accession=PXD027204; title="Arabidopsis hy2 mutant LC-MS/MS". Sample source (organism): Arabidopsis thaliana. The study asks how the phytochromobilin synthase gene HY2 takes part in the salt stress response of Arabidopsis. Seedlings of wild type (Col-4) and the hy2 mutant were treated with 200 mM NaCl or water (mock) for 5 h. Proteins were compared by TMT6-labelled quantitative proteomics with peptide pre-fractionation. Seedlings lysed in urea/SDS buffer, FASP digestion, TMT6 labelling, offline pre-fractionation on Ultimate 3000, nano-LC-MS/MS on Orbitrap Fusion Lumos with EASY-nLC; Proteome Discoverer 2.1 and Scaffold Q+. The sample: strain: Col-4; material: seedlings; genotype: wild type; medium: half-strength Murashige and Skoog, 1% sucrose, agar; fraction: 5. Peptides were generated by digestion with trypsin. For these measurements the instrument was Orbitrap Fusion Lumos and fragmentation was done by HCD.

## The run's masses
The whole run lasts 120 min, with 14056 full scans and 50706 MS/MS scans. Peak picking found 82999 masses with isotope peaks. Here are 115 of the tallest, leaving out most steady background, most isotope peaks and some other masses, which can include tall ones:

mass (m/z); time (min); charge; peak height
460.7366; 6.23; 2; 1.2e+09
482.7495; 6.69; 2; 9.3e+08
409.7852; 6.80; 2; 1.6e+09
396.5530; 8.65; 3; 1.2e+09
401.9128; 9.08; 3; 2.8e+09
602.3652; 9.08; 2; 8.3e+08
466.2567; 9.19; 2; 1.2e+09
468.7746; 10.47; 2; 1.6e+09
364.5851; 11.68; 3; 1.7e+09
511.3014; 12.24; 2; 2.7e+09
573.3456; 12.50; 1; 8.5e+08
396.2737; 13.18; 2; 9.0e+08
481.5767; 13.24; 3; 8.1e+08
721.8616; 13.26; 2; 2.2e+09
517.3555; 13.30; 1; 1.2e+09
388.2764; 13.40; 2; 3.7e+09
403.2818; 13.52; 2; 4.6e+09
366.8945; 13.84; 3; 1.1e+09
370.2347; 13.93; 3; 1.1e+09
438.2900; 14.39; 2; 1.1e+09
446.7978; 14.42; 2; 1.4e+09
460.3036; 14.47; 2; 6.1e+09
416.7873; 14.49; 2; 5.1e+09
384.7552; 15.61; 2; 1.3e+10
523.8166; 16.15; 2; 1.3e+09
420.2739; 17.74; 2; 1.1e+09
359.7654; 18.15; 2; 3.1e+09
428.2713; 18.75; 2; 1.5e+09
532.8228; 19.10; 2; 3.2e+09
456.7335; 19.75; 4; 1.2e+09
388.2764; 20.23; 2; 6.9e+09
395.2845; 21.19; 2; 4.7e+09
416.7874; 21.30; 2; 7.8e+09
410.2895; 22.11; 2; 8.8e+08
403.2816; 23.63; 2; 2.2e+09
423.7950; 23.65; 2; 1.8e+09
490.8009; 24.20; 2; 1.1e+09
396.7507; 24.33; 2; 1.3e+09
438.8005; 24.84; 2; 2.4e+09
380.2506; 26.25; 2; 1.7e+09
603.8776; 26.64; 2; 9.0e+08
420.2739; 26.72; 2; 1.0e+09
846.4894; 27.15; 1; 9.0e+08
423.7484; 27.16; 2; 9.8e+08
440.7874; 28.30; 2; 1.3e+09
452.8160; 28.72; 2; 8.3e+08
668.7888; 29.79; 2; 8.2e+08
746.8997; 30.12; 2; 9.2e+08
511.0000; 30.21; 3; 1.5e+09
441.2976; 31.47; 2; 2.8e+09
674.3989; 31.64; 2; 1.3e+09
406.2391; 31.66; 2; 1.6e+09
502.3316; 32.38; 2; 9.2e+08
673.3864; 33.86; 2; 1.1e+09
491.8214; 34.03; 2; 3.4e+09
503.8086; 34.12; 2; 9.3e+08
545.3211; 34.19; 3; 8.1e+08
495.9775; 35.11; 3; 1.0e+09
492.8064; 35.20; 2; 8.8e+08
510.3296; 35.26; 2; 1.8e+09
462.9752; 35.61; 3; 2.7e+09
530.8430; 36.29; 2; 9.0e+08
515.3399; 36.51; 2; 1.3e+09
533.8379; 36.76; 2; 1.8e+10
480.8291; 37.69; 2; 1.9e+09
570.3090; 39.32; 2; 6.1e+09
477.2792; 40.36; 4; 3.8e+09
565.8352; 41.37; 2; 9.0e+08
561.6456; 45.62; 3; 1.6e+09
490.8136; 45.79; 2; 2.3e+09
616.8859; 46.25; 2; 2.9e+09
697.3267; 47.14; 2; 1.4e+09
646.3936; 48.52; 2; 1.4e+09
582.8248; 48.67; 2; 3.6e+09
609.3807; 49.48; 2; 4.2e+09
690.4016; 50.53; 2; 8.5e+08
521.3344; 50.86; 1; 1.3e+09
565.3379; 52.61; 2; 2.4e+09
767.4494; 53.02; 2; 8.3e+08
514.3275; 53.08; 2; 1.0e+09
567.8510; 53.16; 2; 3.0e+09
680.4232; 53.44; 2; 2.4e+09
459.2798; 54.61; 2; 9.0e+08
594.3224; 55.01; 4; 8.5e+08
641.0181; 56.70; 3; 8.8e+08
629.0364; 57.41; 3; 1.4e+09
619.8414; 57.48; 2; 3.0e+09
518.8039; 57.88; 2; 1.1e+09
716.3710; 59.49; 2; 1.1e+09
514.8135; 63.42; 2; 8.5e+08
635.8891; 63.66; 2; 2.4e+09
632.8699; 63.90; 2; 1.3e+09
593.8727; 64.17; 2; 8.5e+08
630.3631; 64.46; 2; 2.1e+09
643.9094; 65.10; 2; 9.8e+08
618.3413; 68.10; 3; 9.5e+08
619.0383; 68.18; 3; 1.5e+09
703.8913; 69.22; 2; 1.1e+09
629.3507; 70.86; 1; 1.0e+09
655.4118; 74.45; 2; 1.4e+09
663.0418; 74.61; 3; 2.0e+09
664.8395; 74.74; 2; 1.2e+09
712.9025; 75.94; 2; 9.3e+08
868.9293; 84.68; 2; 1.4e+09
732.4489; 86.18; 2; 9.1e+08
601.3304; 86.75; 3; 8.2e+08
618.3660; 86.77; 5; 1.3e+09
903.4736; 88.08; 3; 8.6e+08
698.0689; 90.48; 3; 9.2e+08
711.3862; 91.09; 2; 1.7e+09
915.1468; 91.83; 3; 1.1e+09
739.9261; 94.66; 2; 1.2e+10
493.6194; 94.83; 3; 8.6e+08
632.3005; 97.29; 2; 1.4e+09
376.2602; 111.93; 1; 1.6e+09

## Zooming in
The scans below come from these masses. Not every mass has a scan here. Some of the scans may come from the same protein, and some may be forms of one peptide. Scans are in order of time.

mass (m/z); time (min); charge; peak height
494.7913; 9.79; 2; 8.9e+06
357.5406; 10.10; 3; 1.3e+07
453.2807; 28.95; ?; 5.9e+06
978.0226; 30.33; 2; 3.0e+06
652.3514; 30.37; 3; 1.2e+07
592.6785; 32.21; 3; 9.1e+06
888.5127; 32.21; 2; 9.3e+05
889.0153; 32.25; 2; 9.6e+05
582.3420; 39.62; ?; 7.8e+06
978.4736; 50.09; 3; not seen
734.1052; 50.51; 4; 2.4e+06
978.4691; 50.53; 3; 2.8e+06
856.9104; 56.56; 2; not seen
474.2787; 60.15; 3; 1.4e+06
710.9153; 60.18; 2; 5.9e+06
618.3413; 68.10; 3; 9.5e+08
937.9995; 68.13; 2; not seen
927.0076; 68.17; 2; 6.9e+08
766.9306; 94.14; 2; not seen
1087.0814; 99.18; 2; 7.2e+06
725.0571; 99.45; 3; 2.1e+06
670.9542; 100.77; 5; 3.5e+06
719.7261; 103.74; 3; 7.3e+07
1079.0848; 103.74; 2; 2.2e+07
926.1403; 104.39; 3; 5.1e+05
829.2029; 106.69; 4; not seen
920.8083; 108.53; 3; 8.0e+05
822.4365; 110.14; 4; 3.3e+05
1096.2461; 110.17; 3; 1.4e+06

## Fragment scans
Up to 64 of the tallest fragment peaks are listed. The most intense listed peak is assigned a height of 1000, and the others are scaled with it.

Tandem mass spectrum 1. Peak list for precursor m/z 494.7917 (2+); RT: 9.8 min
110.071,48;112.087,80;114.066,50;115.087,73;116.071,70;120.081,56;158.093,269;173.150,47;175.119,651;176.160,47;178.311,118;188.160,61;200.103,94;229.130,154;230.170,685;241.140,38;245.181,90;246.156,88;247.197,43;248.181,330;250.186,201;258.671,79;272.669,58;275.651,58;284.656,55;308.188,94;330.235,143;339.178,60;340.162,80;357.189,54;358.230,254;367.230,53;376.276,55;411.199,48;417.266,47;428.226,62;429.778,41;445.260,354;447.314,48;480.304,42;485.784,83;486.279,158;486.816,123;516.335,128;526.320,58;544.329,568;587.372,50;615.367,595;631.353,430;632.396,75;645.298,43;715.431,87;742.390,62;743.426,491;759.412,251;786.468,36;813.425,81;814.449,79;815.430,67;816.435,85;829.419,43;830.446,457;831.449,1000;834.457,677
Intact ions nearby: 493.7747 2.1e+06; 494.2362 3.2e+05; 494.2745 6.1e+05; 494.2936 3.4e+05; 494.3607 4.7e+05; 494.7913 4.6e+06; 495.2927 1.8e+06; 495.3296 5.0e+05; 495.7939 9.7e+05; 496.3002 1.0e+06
Peak annotations:
175.12  y1 +R
246.16  y2 +A
631.35  y6
358.23  b1 +[+229.1629]-Q
445.26  b2 +S
544.33  b3 +V
615.37  b4 +A
743.43  b5 +Q
158.09  y1-NH3
229.13  y2-NH3
357.19  y3-NH3
526.32  b3-H2O
330.24  a1
417.27  a2
516.34  a3
587.37  a4
715.43  a5
485.78  precursor-H2O^2+
486.28  precursor-NH3^2+
200.10  int AQ
112.09  imm. R-NH3
230.17  whole tag
Call: [+229.1629]-QSVAQAR
Conf.: 0.99
Other contenders: nothing close
Source protein: Glutamate--glyoxylate aminotransferase 1 (GGAT1, Q9LR30) (or a close relative)

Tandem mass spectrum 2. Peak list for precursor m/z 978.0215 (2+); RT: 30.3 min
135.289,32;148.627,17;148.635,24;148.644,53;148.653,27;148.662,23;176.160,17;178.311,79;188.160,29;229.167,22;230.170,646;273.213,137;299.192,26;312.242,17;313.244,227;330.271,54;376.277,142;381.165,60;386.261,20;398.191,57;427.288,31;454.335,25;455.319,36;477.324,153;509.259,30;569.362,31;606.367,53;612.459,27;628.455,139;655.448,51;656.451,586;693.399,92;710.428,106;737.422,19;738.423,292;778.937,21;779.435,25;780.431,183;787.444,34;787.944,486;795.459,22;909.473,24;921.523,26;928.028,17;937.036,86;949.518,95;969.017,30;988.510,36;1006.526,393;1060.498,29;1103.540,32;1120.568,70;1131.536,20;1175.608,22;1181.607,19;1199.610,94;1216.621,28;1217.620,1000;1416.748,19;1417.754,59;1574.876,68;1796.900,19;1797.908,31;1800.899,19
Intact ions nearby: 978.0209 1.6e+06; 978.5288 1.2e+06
Peak annotations:
376.28  y1 +K[+229.1629]
477.32  y2 +T
606.37  y3 +E
693.40  y4 +S
780.43  y5 +S
909.47  y6 +E
1006.53  y7 +P
1120.57  y8 +N
1217.62  y9 +P
1574.88  y10 +K[+229.1629]
787.94  y10^2+
381.17  b1 +[+229.1629]-C[+47.9847]
738.42  b2 +K[+229.1629]
949.52  b4 +PN
1175.61  b6 +PE
988.51  y7-H2O
1103.54  y8-NH3
1199.61  y9-H2O
778.94  y10-H2O^2+
779.44  y10-NH3^2+
710.43  a2
921.52  a4
969.02  precursor-H2O^2+
455.32  int K[+229.1629]P
569.36  int K[+229.1629]PN
230.17  whole tag
Call: [+229.1629]-C[+47.9847]K[+229.1629]PNPESSETK[+229.1629]
Conf.: 0.90
Other contenders: nothing close
Source protein: Thioredoxin-like protein HCF164, chloroplastic (HCF164, O23166)

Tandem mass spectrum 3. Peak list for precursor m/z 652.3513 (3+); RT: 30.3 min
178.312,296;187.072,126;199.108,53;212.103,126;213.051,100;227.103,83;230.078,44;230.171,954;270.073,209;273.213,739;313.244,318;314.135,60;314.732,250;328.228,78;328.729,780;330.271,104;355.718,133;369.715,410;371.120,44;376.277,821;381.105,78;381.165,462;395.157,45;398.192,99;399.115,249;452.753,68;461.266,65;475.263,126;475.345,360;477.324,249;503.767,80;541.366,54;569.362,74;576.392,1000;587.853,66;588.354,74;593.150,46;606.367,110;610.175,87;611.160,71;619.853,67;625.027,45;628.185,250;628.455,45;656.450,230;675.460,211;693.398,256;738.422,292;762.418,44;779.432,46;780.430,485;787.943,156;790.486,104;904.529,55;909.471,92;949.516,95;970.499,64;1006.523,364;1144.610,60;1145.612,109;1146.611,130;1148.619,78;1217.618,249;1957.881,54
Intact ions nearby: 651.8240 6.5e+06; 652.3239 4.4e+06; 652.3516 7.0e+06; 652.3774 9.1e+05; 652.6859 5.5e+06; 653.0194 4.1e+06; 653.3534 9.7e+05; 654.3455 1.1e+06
Same neutral mass as scan 2, in a different charge state and at about the same time. Shared peaks include that scan's y2, y3, y4, y5, y6, y7, y9 and y10^2+.
Peak annotations:
376.28  y1 +K[+229.1629]
477.32  y2 +T
606.37  y3 +E
693.40  y4 +S
780.43  y5 +S
909.47  y6 +E
1006.52  y7 +P
503.77  y7^2+
1217.62  y9 +PN
787.94  y10^2+ +K[+229.1629]
381.17  b1 +[+229.1629]-C[+47.9847]
738.42  b2 +K[+229.1629]
369.72  b2^2+
949.52  b4 +PN
475.26  b4^2+
588.35  y3-H2O
762.42  y5-H2O
779.43  y10-NH3^2+
314.14  int PES
569.36  int K[+229.1629]PN
230.17  whole tag
Call: [+229.1629]-C[+47.9847]K[+229.1629]PNPESSETK[+229.1629]
Conf.: 0.90
Other contenders: nothing close
Source protein: Thioredoxin-like protein HCF164, chloroplastic (HCF164, O23166)

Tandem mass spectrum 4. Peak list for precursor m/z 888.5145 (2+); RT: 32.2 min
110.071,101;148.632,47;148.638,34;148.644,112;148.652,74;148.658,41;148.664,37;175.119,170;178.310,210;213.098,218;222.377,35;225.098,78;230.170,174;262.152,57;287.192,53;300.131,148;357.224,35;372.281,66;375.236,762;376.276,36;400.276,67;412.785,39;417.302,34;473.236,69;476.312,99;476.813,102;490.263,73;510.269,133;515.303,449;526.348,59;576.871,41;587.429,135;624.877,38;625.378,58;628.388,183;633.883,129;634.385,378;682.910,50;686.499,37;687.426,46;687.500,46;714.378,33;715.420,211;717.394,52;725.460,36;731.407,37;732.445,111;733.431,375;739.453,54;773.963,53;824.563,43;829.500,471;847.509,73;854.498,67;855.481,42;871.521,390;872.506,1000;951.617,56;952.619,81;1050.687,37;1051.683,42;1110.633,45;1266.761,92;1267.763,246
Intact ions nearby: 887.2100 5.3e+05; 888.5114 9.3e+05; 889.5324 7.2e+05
Peak annotations:
213.10  y2 +HG
300.13  y3 +S
510.27  y5 +PL
587.43  b1 +[+229.1629]-K[+229.1629]
686.50  b2 +V
951.62  b4 +HQ
1050.69  b5 +V
1266.76  b7 +TD
633.88  b7^2+
624.88  b7-H2O^2+
773.96  b10-NH3^2+
110.07  imm. H
230.17  whole tag
1051.68  b5 M+1
Call: [+229.1629]-K[+229.1629]VHQVTDPLSHG
Conf.: 0.90
Other contenders: nothing close
Source protein: Thioredoxin-like protein HCF164, chloroplastic (HCF164, O23166)

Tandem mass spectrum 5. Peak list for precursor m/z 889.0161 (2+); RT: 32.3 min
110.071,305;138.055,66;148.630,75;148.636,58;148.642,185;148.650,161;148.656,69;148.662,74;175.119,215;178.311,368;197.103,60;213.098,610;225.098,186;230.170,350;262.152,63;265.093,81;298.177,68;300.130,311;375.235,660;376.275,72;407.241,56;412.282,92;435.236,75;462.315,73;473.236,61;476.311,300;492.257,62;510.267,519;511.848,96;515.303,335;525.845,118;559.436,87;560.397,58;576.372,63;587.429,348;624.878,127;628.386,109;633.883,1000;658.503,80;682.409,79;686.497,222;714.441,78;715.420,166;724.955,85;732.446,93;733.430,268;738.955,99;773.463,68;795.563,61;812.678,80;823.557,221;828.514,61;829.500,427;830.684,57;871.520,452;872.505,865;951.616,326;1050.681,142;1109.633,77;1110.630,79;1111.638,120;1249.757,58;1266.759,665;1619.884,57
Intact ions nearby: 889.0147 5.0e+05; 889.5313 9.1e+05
Peak annotations:
213.10  y2 +HG
300.13  y3 +S
510.27  y5 +PL
587.43  b1 +[+229.1629]-K[+229.1629]
686.50  b2 +V
823.56  b3 +H
951.62  b4 +Q
1050.68  b5 +V
576.37  b6^2+ +T
1266.76  b7 +D
633.88  b7^2+
682.41  b8^2+ +P
738.96  b9^2+ +L
492.26  y5-H2O
624.88  b7-H2O^2+
773.46  b10-H2O^2+
559.44  a1
658.50  a2
795.56  a3
197.10  int SH-CO
225.10  int SH
298.18  int PLS
435.24  int PLSH
110.07  imm. H
230.17  whole tag
Call: [+229.1629]-K[+229.1629]VHQVTDPLSHG as its M+1 isotope
Conf.: 0.99
Other contenders: nothing close
Source protein: Thioredoxin-like protein HCF164, chloroplastic (HCF164, O23166)

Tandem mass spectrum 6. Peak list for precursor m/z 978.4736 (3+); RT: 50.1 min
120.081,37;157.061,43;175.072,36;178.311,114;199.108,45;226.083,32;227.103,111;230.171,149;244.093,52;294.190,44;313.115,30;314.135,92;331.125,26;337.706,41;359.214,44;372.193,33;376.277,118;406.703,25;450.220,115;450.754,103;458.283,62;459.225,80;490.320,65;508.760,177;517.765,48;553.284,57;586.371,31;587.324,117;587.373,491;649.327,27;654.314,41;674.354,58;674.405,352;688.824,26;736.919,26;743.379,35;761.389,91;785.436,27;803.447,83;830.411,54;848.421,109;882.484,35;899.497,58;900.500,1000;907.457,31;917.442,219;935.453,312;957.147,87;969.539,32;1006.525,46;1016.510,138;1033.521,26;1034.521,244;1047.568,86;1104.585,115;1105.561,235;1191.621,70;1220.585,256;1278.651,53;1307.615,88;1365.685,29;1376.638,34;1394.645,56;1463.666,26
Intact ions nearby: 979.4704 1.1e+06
Peak annotations:
376.28  y1 +K[+229.1629]
490.32  y2 +N
587.37  y3 +P
294.19  y3^2+
674.41  y4 +S
337.71  y4^2+
803.45  y5 +E
900.50  y6 +P
450.75  y6^2+
1047.57  y7 +F
1104.59  y8 +G
1191.62  y9 +S
1278.65  y10 +S
1365.69  y11 +S
359.21  b1 +[+229.1629]-E
458.28  b2 +V
587.32  b3 +E
674.35  b4 +S
761.39  b5 +S
848.42  b6 +S
935.45  b7 +S
1034.52  b8 +V
1105.56  b9 +A
1220.59  b10 +D
1307.62  b11 +S
1394.65  b12 +S
785.44  y5-H2O
882.48  y6-H2O
743.38  b5-H2O
830.41  b6-H2O
917.44  b7-H2O
1016.51  b8-H2O
1376.64  b12-H2O
1463.67  b13-H2O
907.46  a7
1006.53  a8
157.06  int SS-H2O
175.07  int SS
199.11  int PE-CO
227.10  int PE
314.14  int PES
120.08  imm. F
230.17  whole tag
Call: [+229.1629]-EVESSSSVADSSSSSSSGFPESPNK[+229.1629]
Conf.: 0.99
Other contenders: nothing close
Source protein: Thioredoxin-like protein HCF164, chloroplastic (HCF164, O23166)

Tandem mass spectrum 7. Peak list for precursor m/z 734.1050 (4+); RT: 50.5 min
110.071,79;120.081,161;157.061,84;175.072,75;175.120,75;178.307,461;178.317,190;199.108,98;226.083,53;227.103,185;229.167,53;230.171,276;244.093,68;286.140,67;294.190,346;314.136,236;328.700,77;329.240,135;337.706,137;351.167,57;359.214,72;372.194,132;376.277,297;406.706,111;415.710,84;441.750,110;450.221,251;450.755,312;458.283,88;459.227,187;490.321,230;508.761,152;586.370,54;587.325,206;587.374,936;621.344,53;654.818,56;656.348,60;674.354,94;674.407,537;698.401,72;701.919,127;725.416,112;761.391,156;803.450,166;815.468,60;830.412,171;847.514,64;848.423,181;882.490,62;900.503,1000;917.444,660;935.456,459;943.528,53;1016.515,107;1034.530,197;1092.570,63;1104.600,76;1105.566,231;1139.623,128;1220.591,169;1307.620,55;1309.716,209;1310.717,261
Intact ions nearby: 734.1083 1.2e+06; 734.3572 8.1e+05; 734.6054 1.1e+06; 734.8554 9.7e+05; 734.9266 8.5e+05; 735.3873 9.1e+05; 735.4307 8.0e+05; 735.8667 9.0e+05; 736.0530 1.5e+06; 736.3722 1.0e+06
The same neutral mass as scan 6, in a different charge state and at about the same time. Recurring here: scan 6's y3, y3^2+, y4, y4^2+, y5, y6, y6^2+ and y8.
Peak annotations:
376.28  y1 +K[+229.1629]
490.32  y2 +N
587.37  y3 +P
294.19  y3^2+
674.41  y4 +S
337.71  y4^2+
803.45  y5 +E
900.50  y6 +P
450.76  y6^2+
1104.60  y8 +GF
359.21  b1 +[+229.1629]-E
458.28  b2 +V
587.33  b3 +E
674.35  b4 +S
761.39  b5 +S
848.42  b6 +S
935.46  b7 +S
1034.53  b8 +V
1105.57  b9 +A
1220.59  b10 +D
1307.62  b11 +S
328.70  y4-H2O^2+
882.49  y6-H2O
441.75  y6-H2O^2+
656.35  b4-H2O
830.41  b6-H2O
917.44  b7-H2O
1016.52  b8-H2O
157.06  int SS-H2O
175.07  int SS
199.11  int PE-CO
227.10  int PE
286.14  int VAD
314.14  int PES
120.08  imm. F
230.17  whole tag
Call: [+229.1629]-EVESSSSVADSSSSSSSGFPESPNK[+229.1629]
Conf.: 0.99
Other contenders: nothing close
Source protein: Thioredoxin-like protein HCF164, chloroplastic (HCF164, O23166)

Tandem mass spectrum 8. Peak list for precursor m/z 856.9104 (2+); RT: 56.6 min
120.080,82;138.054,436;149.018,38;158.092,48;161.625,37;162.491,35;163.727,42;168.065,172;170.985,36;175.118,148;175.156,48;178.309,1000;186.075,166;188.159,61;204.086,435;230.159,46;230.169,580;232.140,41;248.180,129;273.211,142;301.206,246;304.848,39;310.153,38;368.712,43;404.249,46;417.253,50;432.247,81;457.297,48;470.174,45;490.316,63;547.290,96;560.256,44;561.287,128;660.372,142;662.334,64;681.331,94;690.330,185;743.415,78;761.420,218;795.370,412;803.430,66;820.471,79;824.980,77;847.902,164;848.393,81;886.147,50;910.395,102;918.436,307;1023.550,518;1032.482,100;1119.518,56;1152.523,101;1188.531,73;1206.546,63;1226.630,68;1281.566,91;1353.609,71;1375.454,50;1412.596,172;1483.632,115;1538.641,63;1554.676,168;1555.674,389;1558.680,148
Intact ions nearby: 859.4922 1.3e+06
Peak annotations:
175.12  y1 +R
232.14  y2 +G
681.33  y6
795.37  y7 +N
910.40  y8 +D
1152.52  y10 +EL
1281.57  y11 +E
1412.60  y12 +M
301.21  b1 +[+229.1629]-A
432.25  b2 +M
561.29  b3 +E
690.33  b4 +E
918.44  b6 +LD
1032.48  b7 +N
1119.52  b8 +S
1206.55  b9 +S
1353.61  b10 +F
158.09  y1-NH3
1188.53  b9-H2O
273.21  a1
404.25  a2
662.33  a4
847.90  precursor-H2O^2+
848.39  precursor-NH3^2+
120.08  imm. F
230.17  whole tag
Call: [+229.1629]-AMEELDNSSFQGR
Conf.: 0.99
Other contenders: nothing close
Source protein: hypothetical protein (AT9943_LOCUS16103, A0A7G2F242)

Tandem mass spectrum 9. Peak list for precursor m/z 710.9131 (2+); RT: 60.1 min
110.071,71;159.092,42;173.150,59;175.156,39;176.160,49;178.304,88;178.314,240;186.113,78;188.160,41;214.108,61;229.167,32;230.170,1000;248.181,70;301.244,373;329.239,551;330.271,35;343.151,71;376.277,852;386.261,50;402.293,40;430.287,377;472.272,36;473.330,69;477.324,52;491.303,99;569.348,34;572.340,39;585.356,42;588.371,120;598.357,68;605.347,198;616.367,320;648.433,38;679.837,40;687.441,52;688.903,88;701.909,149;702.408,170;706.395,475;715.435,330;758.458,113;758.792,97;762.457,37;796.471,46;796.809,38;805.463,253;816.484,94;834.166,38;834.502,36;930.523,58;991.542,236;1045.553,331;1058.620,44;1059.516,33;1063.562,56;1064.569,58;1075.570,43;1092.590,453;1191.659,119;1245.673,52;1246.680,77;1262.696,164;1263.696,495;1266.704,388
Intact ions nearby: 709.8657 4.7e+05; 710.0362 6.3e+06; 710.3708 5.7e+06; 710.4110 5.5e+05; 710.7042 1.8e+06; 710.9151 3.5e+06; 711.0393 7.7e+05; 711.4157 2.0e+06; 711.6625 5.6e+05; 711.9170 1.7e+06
Peak annotations:
376.28  y1 +K[+229.1629]
491.30  y2 +D
605.35  y3 +N
706.40  y4 +T
805.46  y5 +V
991.54  y6 +W
1092.59  y7 +T
329.24  b1 +[+229.1629]-V
430.29  b2 +T
616.37  b3 +W
715.44  b4 +V
816.48  b5 +T
930.52  b6 +N
1045.55  b7 +D
1075.57  y7-NH3
598.36  b3-H2O
301.24  a1
402.29  a2
588.37  a3
687.44  a4
701.91  precursor-H2O^2+
702.41  precursor-NH3^2+
159.09  imm. W
230.17  whole tag
Call: [+229.1629]-VTWVTNDK[+229.1629]
Conf.: 0.99
Other contenders: nothing close
Source protein: Purple acid phosphatase 18 (PAP18, Q9LJU7)

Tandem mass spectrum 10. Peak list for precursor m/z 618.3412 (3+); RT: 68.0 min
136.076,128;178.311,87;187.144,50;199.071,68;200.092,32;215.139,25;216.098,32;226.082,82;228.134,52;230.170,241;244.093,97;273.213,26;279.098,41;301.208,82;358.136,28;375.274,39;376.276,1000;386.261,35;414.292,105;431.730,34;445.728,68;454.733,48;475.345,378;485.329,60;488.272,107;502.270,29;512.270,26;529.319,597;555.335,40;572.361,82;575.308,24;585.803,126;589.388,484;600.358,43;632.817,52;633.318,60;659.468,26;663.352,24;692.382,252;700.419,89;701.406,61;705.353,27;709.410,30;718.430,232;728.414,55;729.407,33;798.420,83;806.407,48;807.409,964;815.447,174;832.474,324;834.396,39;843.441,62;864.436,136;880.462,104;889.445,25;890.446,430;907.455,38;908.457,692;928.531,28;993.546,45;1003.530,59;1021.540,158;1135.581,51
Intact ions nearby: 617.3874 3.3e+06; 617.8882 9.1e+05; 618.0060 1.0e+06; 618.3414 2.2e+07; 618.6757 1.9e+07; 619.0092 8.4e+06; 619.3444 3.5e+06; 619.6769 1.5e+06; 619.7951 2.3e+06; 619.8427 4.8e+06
Peak annotations:
376.28  y1 +K[+229.1629]
475.35  y2 +V
589.39  y3 +N
718.43  y4 +E
832.47  y5 +N
301.21  b1 +[+229.1629]-A
414.29  b2 +L
529.32  b3 +D
692.38  b4 +Y
807.41  b5 +D
908.46  b6 +T
1021.54  b7 +L
1135.58  b8 +N
572.36  y3-NH3
700.42  y4-H2O
701.41  y4-NH3
815.45  y5-NH3
928.53  y6-NH3
890.45  b6-H2O
1003.53  b7-H2O
273.21  a1
880.46  a6
993.55  a7
187.14  int TL-CO
215.14  int TL
216.10  int NE-CO
226.08  int NE-H2O
228.13  int LN
244.09  int NE
279.10  int DY
358.14  int NEN
136.08  imm. Y
230.17  whole tag
Call: [+229.1629]-ALDYDTLNENVK[+229.1629]
Conf.: 0.99
Other contenders: nothing close
Source protein: Glutamate--glyoxylate aminotransferase 1 (GGAT1, Q9LR30)

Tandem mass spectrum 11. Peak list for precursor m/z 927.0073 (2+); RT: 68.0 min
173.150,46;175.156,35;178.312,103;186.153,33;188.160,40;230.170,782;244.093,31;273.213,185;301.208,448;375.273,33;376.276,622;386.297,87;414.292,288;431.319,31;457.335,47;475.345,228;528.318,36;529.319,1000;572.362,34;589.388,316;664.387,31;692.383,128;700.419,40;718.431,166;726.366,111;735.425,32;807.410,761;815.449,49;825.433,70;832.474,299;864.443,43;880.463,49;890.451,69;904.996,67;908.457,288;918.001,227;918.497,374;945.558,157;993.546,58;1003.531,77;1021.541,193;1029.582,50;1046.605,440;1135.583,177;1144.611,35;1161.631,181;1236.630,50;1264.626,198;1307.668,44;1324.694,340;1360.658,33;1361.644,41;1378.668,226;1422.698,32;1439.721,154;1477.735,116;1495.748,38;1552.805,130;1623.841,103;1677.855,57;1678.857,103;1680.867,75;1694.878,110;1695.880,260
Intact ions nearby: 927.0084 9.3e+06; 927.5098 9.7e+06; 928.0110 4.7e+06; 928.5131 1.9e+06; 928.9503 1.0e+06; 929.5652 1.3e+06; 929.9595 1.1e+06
The same neutral mass as scan 10, at another charge and at about the same time. Recurring here: scan 10's b6, b7, b8, y1, y2, y3, y4 and y5.
Peak annotations:
376.28  y1 +K[+229.1629]
475.35  y2 +V
589.39  y3 +N
718.43  y4 +E
832.47  y5 +N
945.56  y6 +L
1046.61  y7 +T
1161.63  y8 +D
1324.69  y9 +Y
1439.72  y10 +D
1552.81  y11 +L
301.21  b1 +[+229.1629]-A
414.29  b2 +L
529.32  b3 +D
692.38  b4 +Y
807.41  b5 +D
908.46  b6 +T
1021.54  b7 +L
1135.58  b8 +N
1264.63  b9 +E
1378.67  b10 +N
1477.74  b11 +V
457.34  y2-H2O
572.36  y3-NH3
700.42  y4-H2O
815.45  y5-NH3
1029.58  y7-NH3
1144.61  y8-NH3
1307.67  y9-NH3
1422.70  y10-NH3
890.45  b6-H2O
1003.53  b7-H2O
1360.66  b10-H2O
1361.64  b10-NH3
273.21  a1
386.30  a2
664.39  a4
880.46  a6
993.55  a7
1236.63  a9
918.00  precursor-H2O^2+
918.50  precursor-NH3^2+
244.09  int NE
230.17  whole tag
Call: [+229.1629]-ALDYDTLNENVK[+229.1629]
Conf.: 0.99
Other contenders: nothing close
Source protein: Glutamate--glyoxylate aminotransferase 1 (GGAT1, Q9LR30)

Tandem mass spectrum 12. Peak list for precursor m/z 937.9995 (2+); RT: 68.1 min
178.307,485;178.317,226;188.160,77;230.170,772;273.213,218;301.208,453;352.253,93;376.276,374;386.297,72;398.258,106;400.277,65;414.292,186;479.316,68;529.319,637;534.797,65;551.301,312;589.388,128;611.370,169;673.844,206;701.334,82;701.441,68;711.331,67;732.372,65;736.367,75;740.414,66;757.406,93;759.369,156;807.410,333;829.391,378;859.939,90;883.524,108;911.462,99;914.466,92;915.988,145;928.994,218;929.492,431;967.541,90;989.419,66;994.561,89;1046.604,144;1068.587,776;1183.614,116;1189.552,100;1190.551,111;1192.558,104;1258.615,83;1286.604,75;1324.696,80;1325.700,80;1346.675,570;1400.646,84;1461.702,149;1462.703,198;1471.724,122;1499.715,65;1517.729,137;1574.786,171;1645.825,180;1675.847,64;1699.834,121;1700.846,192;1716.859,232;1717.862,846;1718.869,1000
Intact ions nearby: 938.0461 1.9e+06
Against scan 10, the neutral mass is about 21.98 Da heavier. Shared peaks include that scan's b1, b2, b3, b5, y1 and y3. Moved by the same mass: scan 10's y4 to 740.41.
Peak annotations:
376.28  y1 +K[+229.1629]
589.39  y3 +NV
740.41  y4 +E[+21.9819]
967.54  y6 +LN
1068.59  y7 +T
534.80  y7^2+
1183.61  y8 +D
1346.68  y9 +Y
673.84  y9^2+
1461.70  y10 +D
1574.79  y11 +L
301.21  b1 +[+229.1629]-A
414.29  b2 +L
529.32  b3 +D
807.41  b5 +YD
1286.60  b9
1400.65  b10 +N
1499.72  b11 +V
273.21  a1
386.30  a2
1258.62  a9
1471.72  a11
928.99  precursor-H2O^2+
929.49  precursor-NH3^2+
230.17  whole tag
1462.70  y10 M+1
Call: [+229.1629]-ALDYDTLNENVK[+229.1629] and a sodium ion in place of a proton (+21.982 Da), position not fixed by the fragments
Conf.: 0.90
Other contenders: nothing close
Source protein: Glutamate--glyoxylate aminotransferase 1 (GGAT1, Q9LR30)

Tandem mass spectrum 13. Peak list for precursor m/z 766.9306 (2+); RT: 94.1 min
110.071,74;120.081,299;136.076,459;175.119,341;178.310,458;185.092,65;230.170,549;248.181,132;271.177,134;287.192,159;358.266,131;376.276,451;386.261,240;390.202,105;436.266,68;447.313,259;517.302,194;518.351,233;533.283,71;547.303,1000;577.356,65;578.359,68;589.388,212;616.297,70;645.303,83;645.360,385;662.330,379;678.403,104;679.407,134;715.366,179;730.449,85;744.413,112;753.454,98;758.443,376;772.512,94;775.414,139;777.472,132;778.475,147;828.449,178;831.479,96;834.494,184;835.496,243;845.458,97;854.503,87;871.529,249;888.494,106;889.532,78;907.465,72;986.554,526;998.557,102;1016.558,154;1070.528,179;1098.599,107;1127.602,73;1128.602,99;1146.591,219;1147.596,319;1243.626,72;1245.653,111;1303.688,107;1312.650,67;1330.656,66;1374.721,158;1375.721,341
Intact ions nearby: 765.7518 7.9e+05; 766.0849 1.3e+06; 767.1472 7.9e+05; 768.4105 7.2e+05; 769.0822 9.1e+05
Peak annotations:
175.12  y1 +R
547.30  y4 +C[+57.0215]VI
662.33  y5 +N[+0.9840]
775.41  y6 +L
888.49  y7 +I
1016.56  y8 +Q
1147.60  y9 +M
287.19  b1 +[+229.1629]-G
386.26  b2 +V
517.30  b3 +M
645.36  b4 +Q
758.44  b5 +I
871.53  b6 +L
986.55  b7 +N[+0.9840]
1146.59  b8 +C[+57.0215]
1245.65  b9 +V
271.18  y2-NH3
645.30  y5-NH3
854.50  b6-NH3
358.27  a2
730.45  a5
230.17  whole tag
Call: [+229.1629]-GVMQILN[+0.9840]C[+57.0215]VIR
Conf.: 0.99
Other contenders: nothing close
Source protein: Glutamate--glyoxylate aminotransferase 1 (GGAT1, Q9LR30) (or a close relative)

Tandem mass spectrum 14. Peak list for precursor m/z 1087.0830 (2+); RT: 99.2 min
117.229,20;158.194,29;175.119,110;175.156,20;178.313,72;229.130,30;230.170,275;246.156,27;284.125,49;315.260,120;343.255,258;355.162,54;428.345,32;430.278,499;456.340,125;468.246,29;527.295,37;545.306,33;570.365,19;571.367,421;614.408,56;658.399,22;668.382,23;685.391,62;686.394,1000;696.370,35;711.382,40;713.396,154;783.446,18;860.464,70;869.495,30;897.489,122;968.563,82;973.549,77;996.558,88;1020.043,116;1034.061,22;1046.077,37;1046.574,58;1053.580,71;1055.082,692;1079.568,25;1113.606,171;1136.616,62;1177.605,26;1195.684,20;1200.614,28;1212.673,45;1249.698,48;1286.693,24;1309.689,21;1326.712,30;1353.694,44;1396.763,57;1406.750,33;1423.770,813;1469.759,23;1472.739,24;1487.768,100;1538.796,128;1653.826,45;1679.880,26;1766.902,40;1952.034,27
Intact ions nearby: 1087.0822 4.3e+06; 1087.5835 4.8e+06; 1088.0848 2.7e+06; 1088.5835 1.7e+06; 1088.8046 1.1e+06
Peak annotations:
175.12  y1 +R
246.16  y2 +A
430.28  y4 +AI
545.31  y5 +D
713.40  y7 +PA
860.46  y8 +F
973.55  y9 +L
1177.61  y11 +GM[+15.9949]
1487.77  y14 +PNV
343.26  b1 +[+229.1629]-L
456.34  b2 +L
571.37  b3 +D
686.39  b4 +D
783.45  b5 +P
897.49  b6 +N
996.56  b7 +V
1053.58  b8 +G
1200.61  b9 +M[+15.9949]
229.13  y2-NH3
527.30  y5-H2O
696.37  y7-NH3
1113.61  y11-CH4SO
1212.67  y12-CH4SO
1326.71  y13-CH4SO
1423.77  y14-CH4SO
1469.76  y14-H2O
1538.80  y15-CH4SO
1653.83  y16-CH4SO
1766.90  y17-CH4SO
668.38  b4-H2O
1136.62  b9-CH4SO
1249.70  b10-CH4SO
1396.76  b11-CH4SO
1679.88  b14-CH4SO
315.26  a1
428.35  a2
658.40  a4
869.50  a6
968.56  a7
1055.08  precursor-CH4SO^2+
284.13  int PAD
355.16  int PADA
468.25  int PADAI
230.17  whole tag
Call: [+229.1629]-LLDDPNVGM[+15.9949]LFPADAIAR
Conf.: 0.75
Other contenders: [+229.1629]-LLDDPNVGM[+15.9949]IFPADAIAR 0.25
Leucine and isoleucine cannot be told apart here.
Source protein: Glutamate--glyoxylate aminotransferase 1 (GGAT1, Q9LR30) (or a close relative)

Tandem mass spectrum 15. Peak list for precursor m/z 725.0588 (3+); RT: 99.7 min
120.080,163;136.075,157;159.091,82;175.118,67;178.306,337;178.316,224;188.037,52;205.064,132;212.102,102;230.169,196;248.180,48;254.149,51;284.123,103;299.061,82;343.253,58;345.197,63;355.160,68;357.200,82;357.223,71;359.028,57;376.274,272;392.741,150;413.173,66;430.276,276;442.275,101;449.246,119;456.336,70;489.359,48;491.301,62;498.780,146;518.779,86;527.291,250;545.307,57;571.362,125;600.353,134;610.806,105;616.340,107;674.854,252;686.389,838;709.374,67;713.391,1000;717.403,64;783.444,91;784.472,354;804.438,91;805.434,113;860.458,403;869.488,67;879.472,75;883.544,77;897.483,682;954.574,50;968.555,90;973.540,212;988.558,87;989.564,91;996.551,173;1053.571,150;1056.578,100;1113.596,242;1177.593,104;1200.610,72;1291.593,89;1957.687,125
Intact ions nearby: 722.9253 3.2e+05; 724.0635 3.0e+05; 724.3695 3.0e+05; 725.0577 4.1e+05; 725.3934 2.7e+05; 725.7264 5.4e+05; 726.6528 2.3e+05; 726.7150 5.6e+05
Peak annotations:
175.12  y1 +R
430.28  y4 +AIA
545.31  y5 +D
616.34  y6 +A
713.39  y7 +P
357.20  y7^2+
860.46  y8 +F
973.54  y9 +L
1177.59  y11 +GM[+15.9949]
343.25  b1 +[+229.1629]-L
456.34  b2 +L
571.36  b3 +D
686.39  b4 +D
783.44  b5 +P
897.48  b6 +N
996.55  b7 +V
1053.57  b8 +G
1200.61  b9 +M[+15.9949]
527.29  y5-H2O
1056.58  y10-CH4SO
1113.60  y11-CH4SO
879.47  b6-H2O
869.49  a6
968.56  a7
205.06  int GM[+15.9949]
212.10  int PN
284.12  int PAD
355.16  int PADA
120.08  imm. F
230.17  whole tag
Call: [+229.1629]-LLDDPNVGM[+15.9949]LFPADAIAR
Conf.: 0.75
Other contenders: [+229.1629]-LLDDPNVGM[+15.9949]IFPADAIAR 0.25
Leucine and isoleucine cannot be told apart here.
Source protein: Glutamate--glyoxylate aminotransferase 1 (GGAT1, Q9LR30) (or a close relative)

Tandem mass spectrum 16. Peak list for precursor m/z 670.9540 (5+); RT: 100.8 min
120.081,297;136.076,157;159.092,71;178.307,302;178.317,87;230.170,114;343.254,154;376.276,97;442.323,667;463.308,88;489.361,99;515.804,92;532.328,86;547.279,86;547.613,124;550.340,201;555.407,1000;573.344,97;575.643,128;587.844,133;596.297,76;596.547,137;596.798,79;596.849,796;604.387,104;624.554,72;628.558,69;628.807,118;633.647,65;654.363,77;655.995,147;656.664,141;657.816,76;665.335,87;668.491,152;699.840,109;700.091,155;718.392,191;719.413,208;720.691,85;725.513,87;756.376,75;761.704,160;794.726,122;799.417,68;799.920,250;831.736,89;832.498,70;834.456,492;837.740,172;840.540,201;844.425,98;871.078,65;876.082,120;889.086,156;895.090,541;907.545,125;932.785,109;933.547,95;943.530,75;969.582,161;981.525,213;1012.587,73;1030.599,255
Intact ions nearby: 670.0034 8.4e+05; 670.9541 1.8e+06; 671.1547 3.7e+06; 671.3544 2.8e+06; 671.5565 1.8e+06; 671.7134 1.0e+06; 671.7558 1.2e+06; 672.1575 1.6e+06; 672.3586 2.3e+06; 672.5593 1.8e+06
Peak annotations: nothing assigned
Call: unidentified

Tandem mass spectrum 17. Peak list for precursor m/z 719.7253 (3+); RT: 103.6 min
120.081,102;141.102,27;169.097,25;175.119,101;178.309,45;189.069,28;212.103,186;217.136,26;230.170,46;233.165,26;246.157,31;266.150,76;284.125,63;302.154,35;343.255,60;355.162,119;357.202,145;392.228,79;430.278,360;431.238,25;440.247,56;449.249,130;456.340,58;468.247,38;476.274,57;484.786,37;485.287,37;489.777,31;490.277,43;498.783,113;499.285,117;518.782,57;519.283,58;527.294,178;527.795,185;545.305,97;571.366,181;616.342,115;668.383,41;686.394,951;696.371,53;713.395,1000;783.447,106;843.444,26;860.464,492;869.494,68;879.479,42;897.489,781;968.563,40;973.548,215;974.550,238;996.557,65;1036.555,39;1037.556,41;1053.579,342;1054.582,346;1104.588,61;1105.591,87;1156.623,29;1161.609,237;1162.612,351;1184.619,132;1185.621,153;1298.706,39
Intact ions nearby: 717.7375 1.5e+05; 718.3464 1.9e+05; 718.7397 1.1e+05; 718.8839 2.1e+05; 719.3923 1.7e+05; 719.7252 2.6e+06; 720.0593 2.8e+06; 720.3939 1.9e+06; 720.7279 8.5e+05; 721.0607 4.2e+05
Peak annotations:
175.12  y1 +R
246.16  y2 +A
430.28  y4 +AI
545.31  y5 +D
616.34  y6 +A
713.40  y7 +P
357.20  y7^2+
860.46  y8 +F
973.55  y9 +L
1104.59  y10 +M
1161.61  y11 +G
343.26  b1 +[+229.1629]-L
456.34  b2 +L
571.37  b3 +D
686.39  b4 +D
783.45  b5 +P
897.49  b6 +N
996.56  b7 +V
1053.58  b8 +G
1184.62  b9 +M
527.29  y5-H2O
696.37  y7-NH3
843.44  y8-NH3
668.38  b4-H2O
879.48  b6-H2O
1036.56  b8-NH3
869.49  a6
968.56  a7
1156.62  a9
141.10  int PA-CO
169.10  int PA
189.07  int GM
212.10  int PN
284.13  int PAD
302.15  int GML
355.16  int PADA
468.25  int PADAI
120.08  imm. F
230.17  whole tag
974.55  y9 M+1
1037.56  b8-NH3 M+1
1054.58  b8 M+1
1185.62  b9 M+1
Call: [+229.1629]-LLDDPNVGMLFPADAIAR
Conf.: 0.75
Other contenders: [+229.1629]-LLDDPNVGMIFPADAIAR 0.25
Leucine and isoleucine cannot be told apart here.
Source protein: Glutamate--glyoxylate aminotransferase 1 (GGAT1, Q9LR30) (or a close relative)

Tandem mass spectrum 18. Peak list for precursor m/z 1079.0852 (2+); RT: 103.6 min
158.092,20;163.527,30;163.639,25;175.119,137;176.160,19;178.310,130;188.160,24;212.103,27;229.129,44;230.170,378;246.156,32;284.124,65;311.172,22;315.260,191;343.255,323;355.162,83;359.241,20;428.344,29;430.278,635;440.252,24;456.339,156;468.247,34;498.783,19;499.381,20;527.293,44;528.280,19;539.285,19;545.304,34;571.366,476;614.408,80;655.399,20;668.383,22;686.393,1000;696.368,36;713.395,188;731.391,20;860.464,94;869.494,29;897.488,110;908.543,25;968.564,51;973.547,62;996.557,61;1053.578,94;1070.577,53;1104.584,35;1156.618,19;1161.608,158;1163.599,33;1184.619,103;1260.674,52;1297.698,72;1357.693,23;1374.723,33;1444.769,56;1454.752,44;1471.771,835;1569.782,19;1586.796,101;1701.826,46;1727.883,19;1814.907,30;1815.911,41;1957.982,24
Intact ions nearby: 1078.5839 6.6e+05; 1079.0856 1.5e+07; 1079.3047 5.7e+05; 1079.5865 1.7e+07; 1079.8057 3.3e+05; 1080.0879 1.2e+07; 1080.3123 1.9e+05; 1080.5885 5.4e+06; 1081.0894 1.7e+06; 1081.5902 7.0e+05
Peak annotations:
175.12  y1 +R
246.16  y2 +A
359.24  y3 +I
430.28  y4 +A
545.30  y5 +D
713.40  y7 +PA
860.46  y8 +F
973.55  y9 +L
1104.58  y10 +M
1161.61  y11 +G
1260.67  y12 +V
1374.72  y13 +N
1471.77  y14 +P
1586.80  y15 +D
1701.83  y16 +D
1814.91  y17 +L
343.26  b1 +[+229.1629]-L
456.34  b2 +L
571.37  b3 +D
686.39  b4 +D
897.49  b6 +PN
996.56  b7 +V
1053.58  b8 +G
1184.62  b9 +M
1297.70  b10 +L
1444.77  b11 +F
1727.88  b14 +PAD
158.09  y1-NH3
229.13  y2-NH3
527.29  y5-H2O
528.28  y5-NH3
696.37  y7-NH3
1357.69  y13-NH3
1454.75  y14-NH3
1569.78  y15-NH3
668.38  b4-H2O
315.26  a1
428.34  a2
869.49  a6
968.56  a7
1156.62  a9
1070.58  precursor-NH3^2+
212.10  int PN
284.12  int PAD
311.17  int PNV
355.16  int PADA
468.25  int PADAI
539.29  int PADAIA
230.17  whole tag
1815.91  y17 M+1
Call: [+229.1629]-LLDDPNVGMLFPADAIAR
Conf.: 0.75
Other contenders: [+229.1629]-LLDDPNVGMIFPADAIAR 0.25
Leucine and isoleucine cannot be told apart here.
Source protein: Glutamate--glyoxylate aminotransferase 1 (GGAT1, Q9LR30) (or a close relative)

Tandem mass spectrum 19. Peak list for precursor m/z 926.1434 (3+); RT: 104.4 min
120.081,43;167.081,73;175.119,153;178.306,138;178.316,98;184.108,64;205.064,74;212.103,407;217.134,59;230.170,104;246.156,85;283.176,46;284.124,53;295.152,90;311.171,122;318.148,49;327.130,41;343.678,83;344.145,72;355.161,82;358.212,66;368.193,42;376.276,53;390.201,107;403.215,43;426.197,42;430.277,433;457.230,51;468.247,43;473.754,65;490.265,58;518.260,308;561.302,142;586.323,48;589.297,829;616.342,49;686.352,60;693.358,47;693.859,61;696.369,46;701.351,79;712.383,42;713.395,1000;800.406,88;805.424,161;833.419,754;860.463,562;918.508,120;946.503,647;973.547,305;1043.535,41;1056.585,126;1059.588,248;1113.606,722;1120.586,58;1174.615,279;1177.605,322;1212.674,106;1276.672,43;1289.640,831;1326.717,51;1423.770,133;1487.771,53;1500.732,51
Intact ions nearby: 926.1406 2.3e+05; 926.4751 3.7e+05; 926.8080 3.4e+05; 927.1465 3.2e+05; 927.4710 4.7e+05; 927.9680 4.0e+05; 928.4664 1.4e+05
Peak annotations:
175.12  y1 +R
246.16  y2 +A
430.28  y4 +AI
616.34  y6 +AD
713.40  y7 +P
860.46  y8 +F
973.55  y9 +L
1120.59  y10 +M[+15.9949]
1177.61  y11 +G
1276.67  y12 +V
1487.77  y14 +PN
390.20  b1 +[+229.1629]-C[+57.0215]
518.26  b2 +Q
589.30  b3 +A
686.35  b4 +P
833.42  b5 +F
946.50  b6 +L
1059.59  b7 +L
1174.62  b8 +D
1289.64  b9 +D
1500.73  b11 +PN
696.37  y7-NH3
1056.59  y10-CH4SO
1113.61  y11-CH4SO
1212.67  y12-CH4SO
1326.72  y13-CH4SO
1423.77  y14-CH4SO
490.27  a2
561.30  a3
805.42  a5
918.51  a6
184.11  int PN-CO
205.06  int GM[+15.9949]
212.10  int PN
284.12  int PAD
311.17  int PNV
318.15  int GM[+15.9949]L
327.13  int DPN
344.15  int LDD
355.16  int PADA
358.21  int PFL
368.19  int PNVG
426.20  int DPNV
457.23  int LLDD
468.25  int PADAI
586.32  int PFLLD
701.35  int PFLLDD
120.08  imm. F
230.17  whole tag
Call: [+229.1629]-C[+57.0215]QAPFLLDDPNVGM[+15.9949]LFPADAIAR
Conf.: 0.75
Other contenders: [+229.1629]-C[+57.0215]QAPFLLDDPNVGM[+15.9949]IFPADAIAR 0.25
Leucine and isoleucine cannot be told apart here.
Source protein: Glutamate--glyoxylate aminotransferase 1 (GGAT1, Q9LR30) (or a close relative)

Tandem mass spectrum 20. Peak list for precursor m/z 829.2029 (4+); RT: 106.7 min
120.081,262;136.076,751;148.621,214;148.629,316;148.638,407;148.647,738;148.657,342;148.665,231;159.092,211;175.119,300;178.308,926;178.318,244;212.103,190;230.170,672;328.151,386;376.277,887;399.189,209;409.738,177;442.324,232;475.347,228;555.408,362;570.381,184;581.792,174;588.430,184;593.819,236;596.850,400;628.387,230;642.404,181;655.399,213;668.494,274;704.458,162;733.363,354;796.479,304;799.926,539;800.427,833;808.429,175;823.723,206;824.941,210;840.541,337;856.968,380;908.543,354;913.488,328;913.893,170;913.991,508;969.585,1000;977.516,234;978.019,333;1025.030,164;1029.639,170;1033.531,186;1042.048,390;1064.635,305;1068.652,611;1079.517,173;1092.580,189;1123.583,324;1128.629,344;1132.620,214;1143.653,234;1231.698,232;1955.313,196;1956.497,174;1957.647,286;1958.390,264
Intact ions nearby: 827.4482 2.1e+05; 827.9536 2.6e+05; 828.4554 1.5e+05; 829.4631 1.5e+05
Peak annotations:
376.28  y1 +K[+229.1629]
596.85  y8^2+
799.93  y11^2+ +YQD
913.49  y13^2+ +NI
977.52  y14^2+ +Q
442.32  b2 +[+229.1629]-LV
555.41  b3 +L
668.49  b4 +L
840.54  b6 +GD
969.59  b7 +E
1068.65  b8 +V
120.08  imm. F
136.08  imm. Y
230.17  whole tag
800.43  y11^2+ M+1
913.99  y13^2+ M+1
978.02  y14^2+ M+1
Call: [+229.1629]-LVLLGDEVYQQNIYQDERPFISSK[+229.1629] as its M+1 isotope
Conf.: 0.55
Other contenders: [+229.1629]-LVLLGDEVYQQN[+0.9840]IYQDERPFISSK[+229.1629] 0.20; [+229.1629]-LVLLGDEVYQ[+0.9840]QNIYQDERPFISSK[+229.1629] 0.10
Source protein: Glutamate--glyoxylate aminotransferase 1 (GGAT1, Q9LR30) (or a close relative)

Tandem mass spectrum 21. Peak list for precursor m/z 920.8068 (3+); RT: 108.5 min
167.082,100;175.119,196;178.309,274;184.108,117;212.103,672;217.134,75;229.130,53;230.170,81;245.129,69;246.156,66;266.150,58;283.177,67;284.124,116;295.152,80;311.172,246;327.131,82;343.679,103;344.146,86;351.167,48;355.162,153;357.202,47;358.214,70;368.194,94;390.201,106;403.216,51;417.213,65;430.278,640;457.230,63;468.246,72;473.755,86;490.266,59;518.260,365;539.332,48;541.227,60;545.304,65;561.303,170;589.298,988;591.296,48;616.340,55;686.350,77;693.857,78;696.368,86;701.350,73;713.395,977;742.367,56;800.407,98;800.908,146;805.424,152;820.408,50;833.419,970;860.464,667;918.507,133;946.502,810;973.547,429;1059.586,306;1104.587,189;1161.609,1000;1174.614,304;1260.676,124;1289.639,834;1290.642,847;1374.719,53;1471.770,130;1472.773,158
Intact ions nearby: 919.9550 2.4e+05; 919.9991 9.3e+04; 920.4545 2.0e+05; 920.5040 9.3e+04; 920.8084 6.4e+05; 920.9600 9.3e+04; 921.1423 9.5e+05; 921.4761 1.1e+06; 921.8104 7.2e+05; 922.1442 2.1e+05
Peak annotations:
175.12  y1 +R
246.16  y2 +A
430.28  y4 +AI
545.30  y5 +D
616.34  y6 +A
713.40  y7 +P
357.20  y7^2+
860.46  y8 +F
973.55  y9 +L
1104.59  y10 +M
1161.61  y11 +G
1260.68  y12 +V
1374.72  y13 +N
1471.77  y14 +P
390.20  b1 +[+229.1629]-C[+57.0215]
518.26  b2 +Q
589.30  b3 +A
686.35  b4 +P
833.42  b5 +F
946.50  b6 +L
1059.59  b7 +L
1174.61  b8 +D
1289.64  b9 +D
229.13  y2-NH3
696.37  y7-NH3
490.27  a2
561.30  a3
805.42  a5
918.51  a6
184.11  int PN-CO
212.10  int PN
217.13  int PF-CO
245.13  int PF
284.12  int PAD
311.17  int PNV
327.13  int DPN
344.15  int LDD
355.16  int PADA
358.21  int PFL
368.19  int PNVG
457.23  int LLDD
468.25  int PADAI
701.35  int PFLLDD
230.17  whole tag
1290.64  b9 M+1
1472.77  y14 M+1
Call: [+229.1629]-C[+57.0215]QAPFLLDDPNVGMLFPADAIAR
Conf.: 0.75
Other contenders: [+229.1629]-C[+57.0215]QAPFLLDDPNVGMIFPADAIAR 0.25
Leucine and isoleucine cannot be told apart here.
Source protein: Glutamate--glyoxylate aminotransferase 1 (GGAT1, Q9LR30) (or a close relative)

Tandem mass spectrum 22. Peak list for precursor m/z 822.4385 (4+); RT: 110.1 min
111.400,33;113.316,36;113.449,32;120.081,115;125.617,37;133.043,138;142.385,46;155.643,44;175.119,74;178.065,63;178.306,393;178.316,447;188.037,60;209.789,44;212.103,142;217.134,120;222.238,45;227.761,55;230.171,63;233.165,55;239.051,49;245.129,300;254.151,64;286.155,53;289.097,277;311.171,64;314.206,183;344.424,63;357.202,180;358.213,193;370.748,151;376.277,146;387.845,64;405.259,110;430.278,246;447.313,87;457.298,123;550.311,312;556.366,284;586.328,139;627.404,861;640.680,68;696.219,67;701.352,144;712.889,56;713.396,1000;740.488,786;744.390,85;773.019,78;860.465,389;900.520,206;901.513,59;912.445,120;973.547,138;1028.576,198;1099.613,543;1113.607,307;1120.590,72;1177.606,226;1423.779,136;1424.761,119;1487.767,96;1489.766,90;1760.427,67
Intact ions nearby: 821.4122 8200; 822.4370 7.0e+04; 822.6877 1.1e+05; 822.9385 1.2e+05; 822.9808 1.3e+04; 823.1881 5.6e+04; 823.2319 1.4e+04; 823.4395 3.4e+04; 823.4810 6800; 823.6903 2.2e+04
Peak annotations:
175.12  y1 +R
430.28  y4 +AIA
713.40  y7 +PAD
357.20  y7^2+
860.47  y8 +F
973.55  y9 +L
1120.59  y10 +M[+15.9949]
1177.61  y11 +G
1487.77  y14 +PNV
744.39  y14^2+
457.30  b2 +[+229.1629]-QV
556.37  b3 +V
627.40  b4 +A
740.49  b5 +L
900.52  b6 +C[+57.0215]
1028.58  b7 +Q
1099.61  b8 +A
1113.61  y11-CH4SO
1423.78  y14-CH4SO
212.10  int PN
217.13  int PF-CO
245.13  int PF
289.10  int C[+57.0215]Q
311.17  int PNV
358.21  int PFL
586.33  int PFLLD
701.35  int PFLLDD
120.08  imm. F
133.04  imm. C(cam)
230.17  whole tag
Call: [+229.1629]-QVVALC[+57.0215]QAPFLLDDPNVGM[+15.9949]LFPADAIAR
Conf.: 0.98
Other contenders: nothing close
Source protein: Glutamate--glyoxylate aminotransferase 1 (GGAT1, Q9LR30)

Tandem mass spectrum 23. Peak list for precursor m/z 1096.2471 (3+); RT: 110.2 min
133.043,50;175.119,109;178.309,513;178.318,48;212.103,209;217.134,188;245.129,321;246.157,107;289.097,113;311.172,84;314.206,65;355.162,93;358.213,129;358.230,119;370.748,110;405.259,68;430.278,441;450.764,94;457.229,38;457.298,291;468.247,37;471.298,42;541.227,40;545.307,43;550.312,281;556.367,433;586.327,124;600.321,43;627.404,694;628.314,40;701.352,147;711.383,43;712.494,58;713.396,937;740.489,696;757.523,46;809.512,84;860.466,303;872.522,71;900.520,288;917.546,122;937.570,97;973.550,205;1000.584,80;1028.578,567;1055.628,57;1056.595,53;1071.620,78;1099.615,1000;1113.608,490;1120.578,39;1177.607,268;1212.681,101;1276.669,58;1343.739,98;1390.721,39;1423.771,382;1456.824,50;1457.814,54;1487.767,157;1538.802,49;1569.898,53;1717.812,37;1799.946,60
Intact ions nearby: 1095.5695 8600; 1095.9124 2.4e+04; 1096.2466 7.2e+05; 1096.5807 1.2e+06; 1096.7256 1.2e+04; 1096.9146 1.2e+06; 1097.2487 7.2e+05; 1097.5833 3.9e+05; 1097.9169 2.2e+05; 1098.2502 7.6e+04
Same neutral mass as scan 22, in a different charge state and at about the same time. Recurring here: scan 22's y1, y4, y7, y8, y9, y10, y11 and y14.
Peak annotations:
175.12  y1 +R
246.16  y2 +A
430.28  y4 +AI
545.31  y5 +D
713.40  y7 +PA
860.47  y8 +F
973.55  y9 +L
1120.58  y10 +M[+15.9949]
1177.61  y11 +G
1276.67  y12 +V
1390.72  y13 +N
1487.77  y14 +P
1717.81  y16 +DD
358.23  b1 +[+229.1629]-Q
457.30  b2 +V
556.37  b3 +V
627.40  b4 +A
740.49  b5 +L
900.52  b6 +C[+57.0215]
1028.58  b7 +Q
1099.62  b8 +A
1343.74  b10 +PF
1456.82  b11 +L
1569.90  b12 +L
1799.95  b14 +DD
1113.61  y11-CH4SO
1212.68  y12-CH4SO
1423.77  y14-CH4SO
1538.80  y15-CH4SO
712.49  a5
872.52  a6
1000.58  a7
1071.62  a8
212.10  int PN
217.13  int PF-CO
245.13  int PF
289.10  int C[+57.0215]Q
311.17  int PNV
355.16  int PADA
358.21  int PFL
457.23  int LLDD
468.25  int PADAI
471.30  int PFLL
586.33  int PFLLD
628.31  int PNVGM[+15.9949]L
701.35  int PFLLDD
133.04  imm. C(cam)
Call: [+229.1629]-QVVALC[+57.0215]QAPFLLDDPNVGM[+15.9949]LFPADAIAR
Conf.: 0.99
Other contenders: nothing close
Source protein: Glutamate--glyoxylate aminotransferase 1 (GGAT1, Q9LR30)

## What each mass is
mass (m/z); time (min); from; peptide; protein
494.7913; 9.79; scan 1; [+229.1629]-QSVAQAR; GGAT1 (or a close relative)
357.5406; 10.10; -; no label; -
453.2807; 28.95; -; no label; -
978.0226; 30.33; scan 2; [+229.1629]-C[+47.9847]K[+229.1629]PNPESSETK[+229.1629]; HCF164
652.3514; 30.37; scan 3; [+229.1629]-C[+47.9847]K[+229.1629]PNPESSETK[+229.1629]; HCF164
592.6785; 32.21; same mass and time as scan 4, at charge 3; [+229.1629]-K[+229.1629]VHQVTDPLSHG; HCF164
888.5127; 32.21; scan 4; [+229.1629]-K[+229.1629]VHQVTDPLSHG; HCF164
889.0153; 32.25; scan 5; [+229.1629]-K[+229.1629]VHQVTDPLSHG as its M+1 isotope; HCF164
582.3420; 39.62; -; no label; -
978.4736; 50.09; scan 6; [+229.1629]-EVESSSSVADSSSSSSSGFPESPNK[+229.1629]; HCF164
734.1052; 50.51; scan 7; [+229.1629]-EVESSSSVADSSSSSSSGFPESPNK[+229.1629]; HCF164
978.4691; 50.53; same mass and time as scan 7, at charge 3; [+229.1629]-EVESSSSVADSSSSSSSGFPESPNK[+229.1629]; HCF164
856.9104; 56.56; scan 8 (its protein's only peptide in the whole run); [+229.1629]-AMEELDNSSFQGR; hypothetical protein (A0A7G2F242) (rests on one peptide)
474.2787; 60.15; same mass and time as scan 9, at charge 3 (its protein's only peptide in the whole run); [+229.1629]-VTWVTNDK[+229.1629]; PAP18 (rests on one peptide)
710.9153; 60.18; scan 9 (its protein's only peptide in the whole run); [+229.1629]-VTWVTNDK[+229.1629]; PAP18 (rests on one peptide)
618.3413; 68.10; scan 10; [+229.1629]-ALDYDTLNENVK[+229.1629]; GGAT1
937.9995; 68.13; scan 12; [+229.1629]-ALDYDTLNENVK[+229.1629], carrying a sodium ion in place of a proton (+21.982 Da) at an undetermined site; GGAT1
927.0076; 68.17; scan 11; [+229.1629]-ALDYDTLNENVK[+229.1629]; GGAT1
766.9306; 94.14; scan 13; [+229.1629]-GVMQILN[+0.9840]C[+57.0215]VIR; GGAT1 (or a close relative)
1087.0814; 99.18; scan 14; [+229.1629]-LLDDPNVGM[+15.9949]LFPADAIAR (I or L uncertain); GGAT1 (or a close relative)
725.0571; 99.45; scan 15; [+229.1629]-LLDDPNVGM[+15.9949]LFPADAIAR (I or L uncertain); GGAT1 (or a close relative)
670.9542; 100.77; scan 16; no label; -
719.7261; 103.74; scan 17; [+229.1629]-LLDDPNVGMLFPADAIAR (I or L uncertain); GGAT1 (or a close relative)
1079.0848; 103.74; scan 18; [+229.1629]-LLDDPNVGMLFPADAIAR (I or L uncertain); GGAT1 (or a close relative)
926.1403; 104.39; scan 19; [+229.1629]-C[+57.0215]QAPFLLDDPNVGM[+15.9949]LFPADAIAR (I or L uncertain); GGAT1 (or a close relative)
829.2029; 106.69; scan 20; [+229.1629]-LVLLGDEVYQQNIYQDERPFISSK[+229.1629] as its M+1 isotope (modification uncertain); GGAT1 (or a close relative)
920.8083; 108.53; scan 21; [+229.1629]-C[+57.0215]QAPFLLDDPNVGMLFPADAIAR (I or L uncertain); GGAT1 (or a close relative)
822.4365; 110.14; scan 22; [+229.1629]-QVVALC[+57.0215]QAPFLLDDPNVGM[+15.9949]LFPADAIAR; GGAT1
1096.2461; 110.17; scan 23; [+229.1629]-QVVALC[+57.0215]QAPFLLDDPNVGM[+15.9949]LFPADAIAR; GGAT1

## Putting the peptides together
- Scans 1, 10, 11, 12, 13, 14, 15, 17, 18, 19, 20, 21, 22 and 23: 7 peptides of Glutamate--glyoxylate aminotransferase 1 (GGAT1, Q9LR30). These scans cover residues 5-16, 61-88, 142-152, 199-205 and 244-267 of its 481 residues. 5 of the peptides could also come from a close relative.
- Scans 2, 3, 4, 5, 6 and 7: 3 peptides of Thioredoxin-like protein HCF164, chloroplastic (HCF164, O23166). These scans cover residues 41-51, 68-92 and 250-261 of its 261 residues.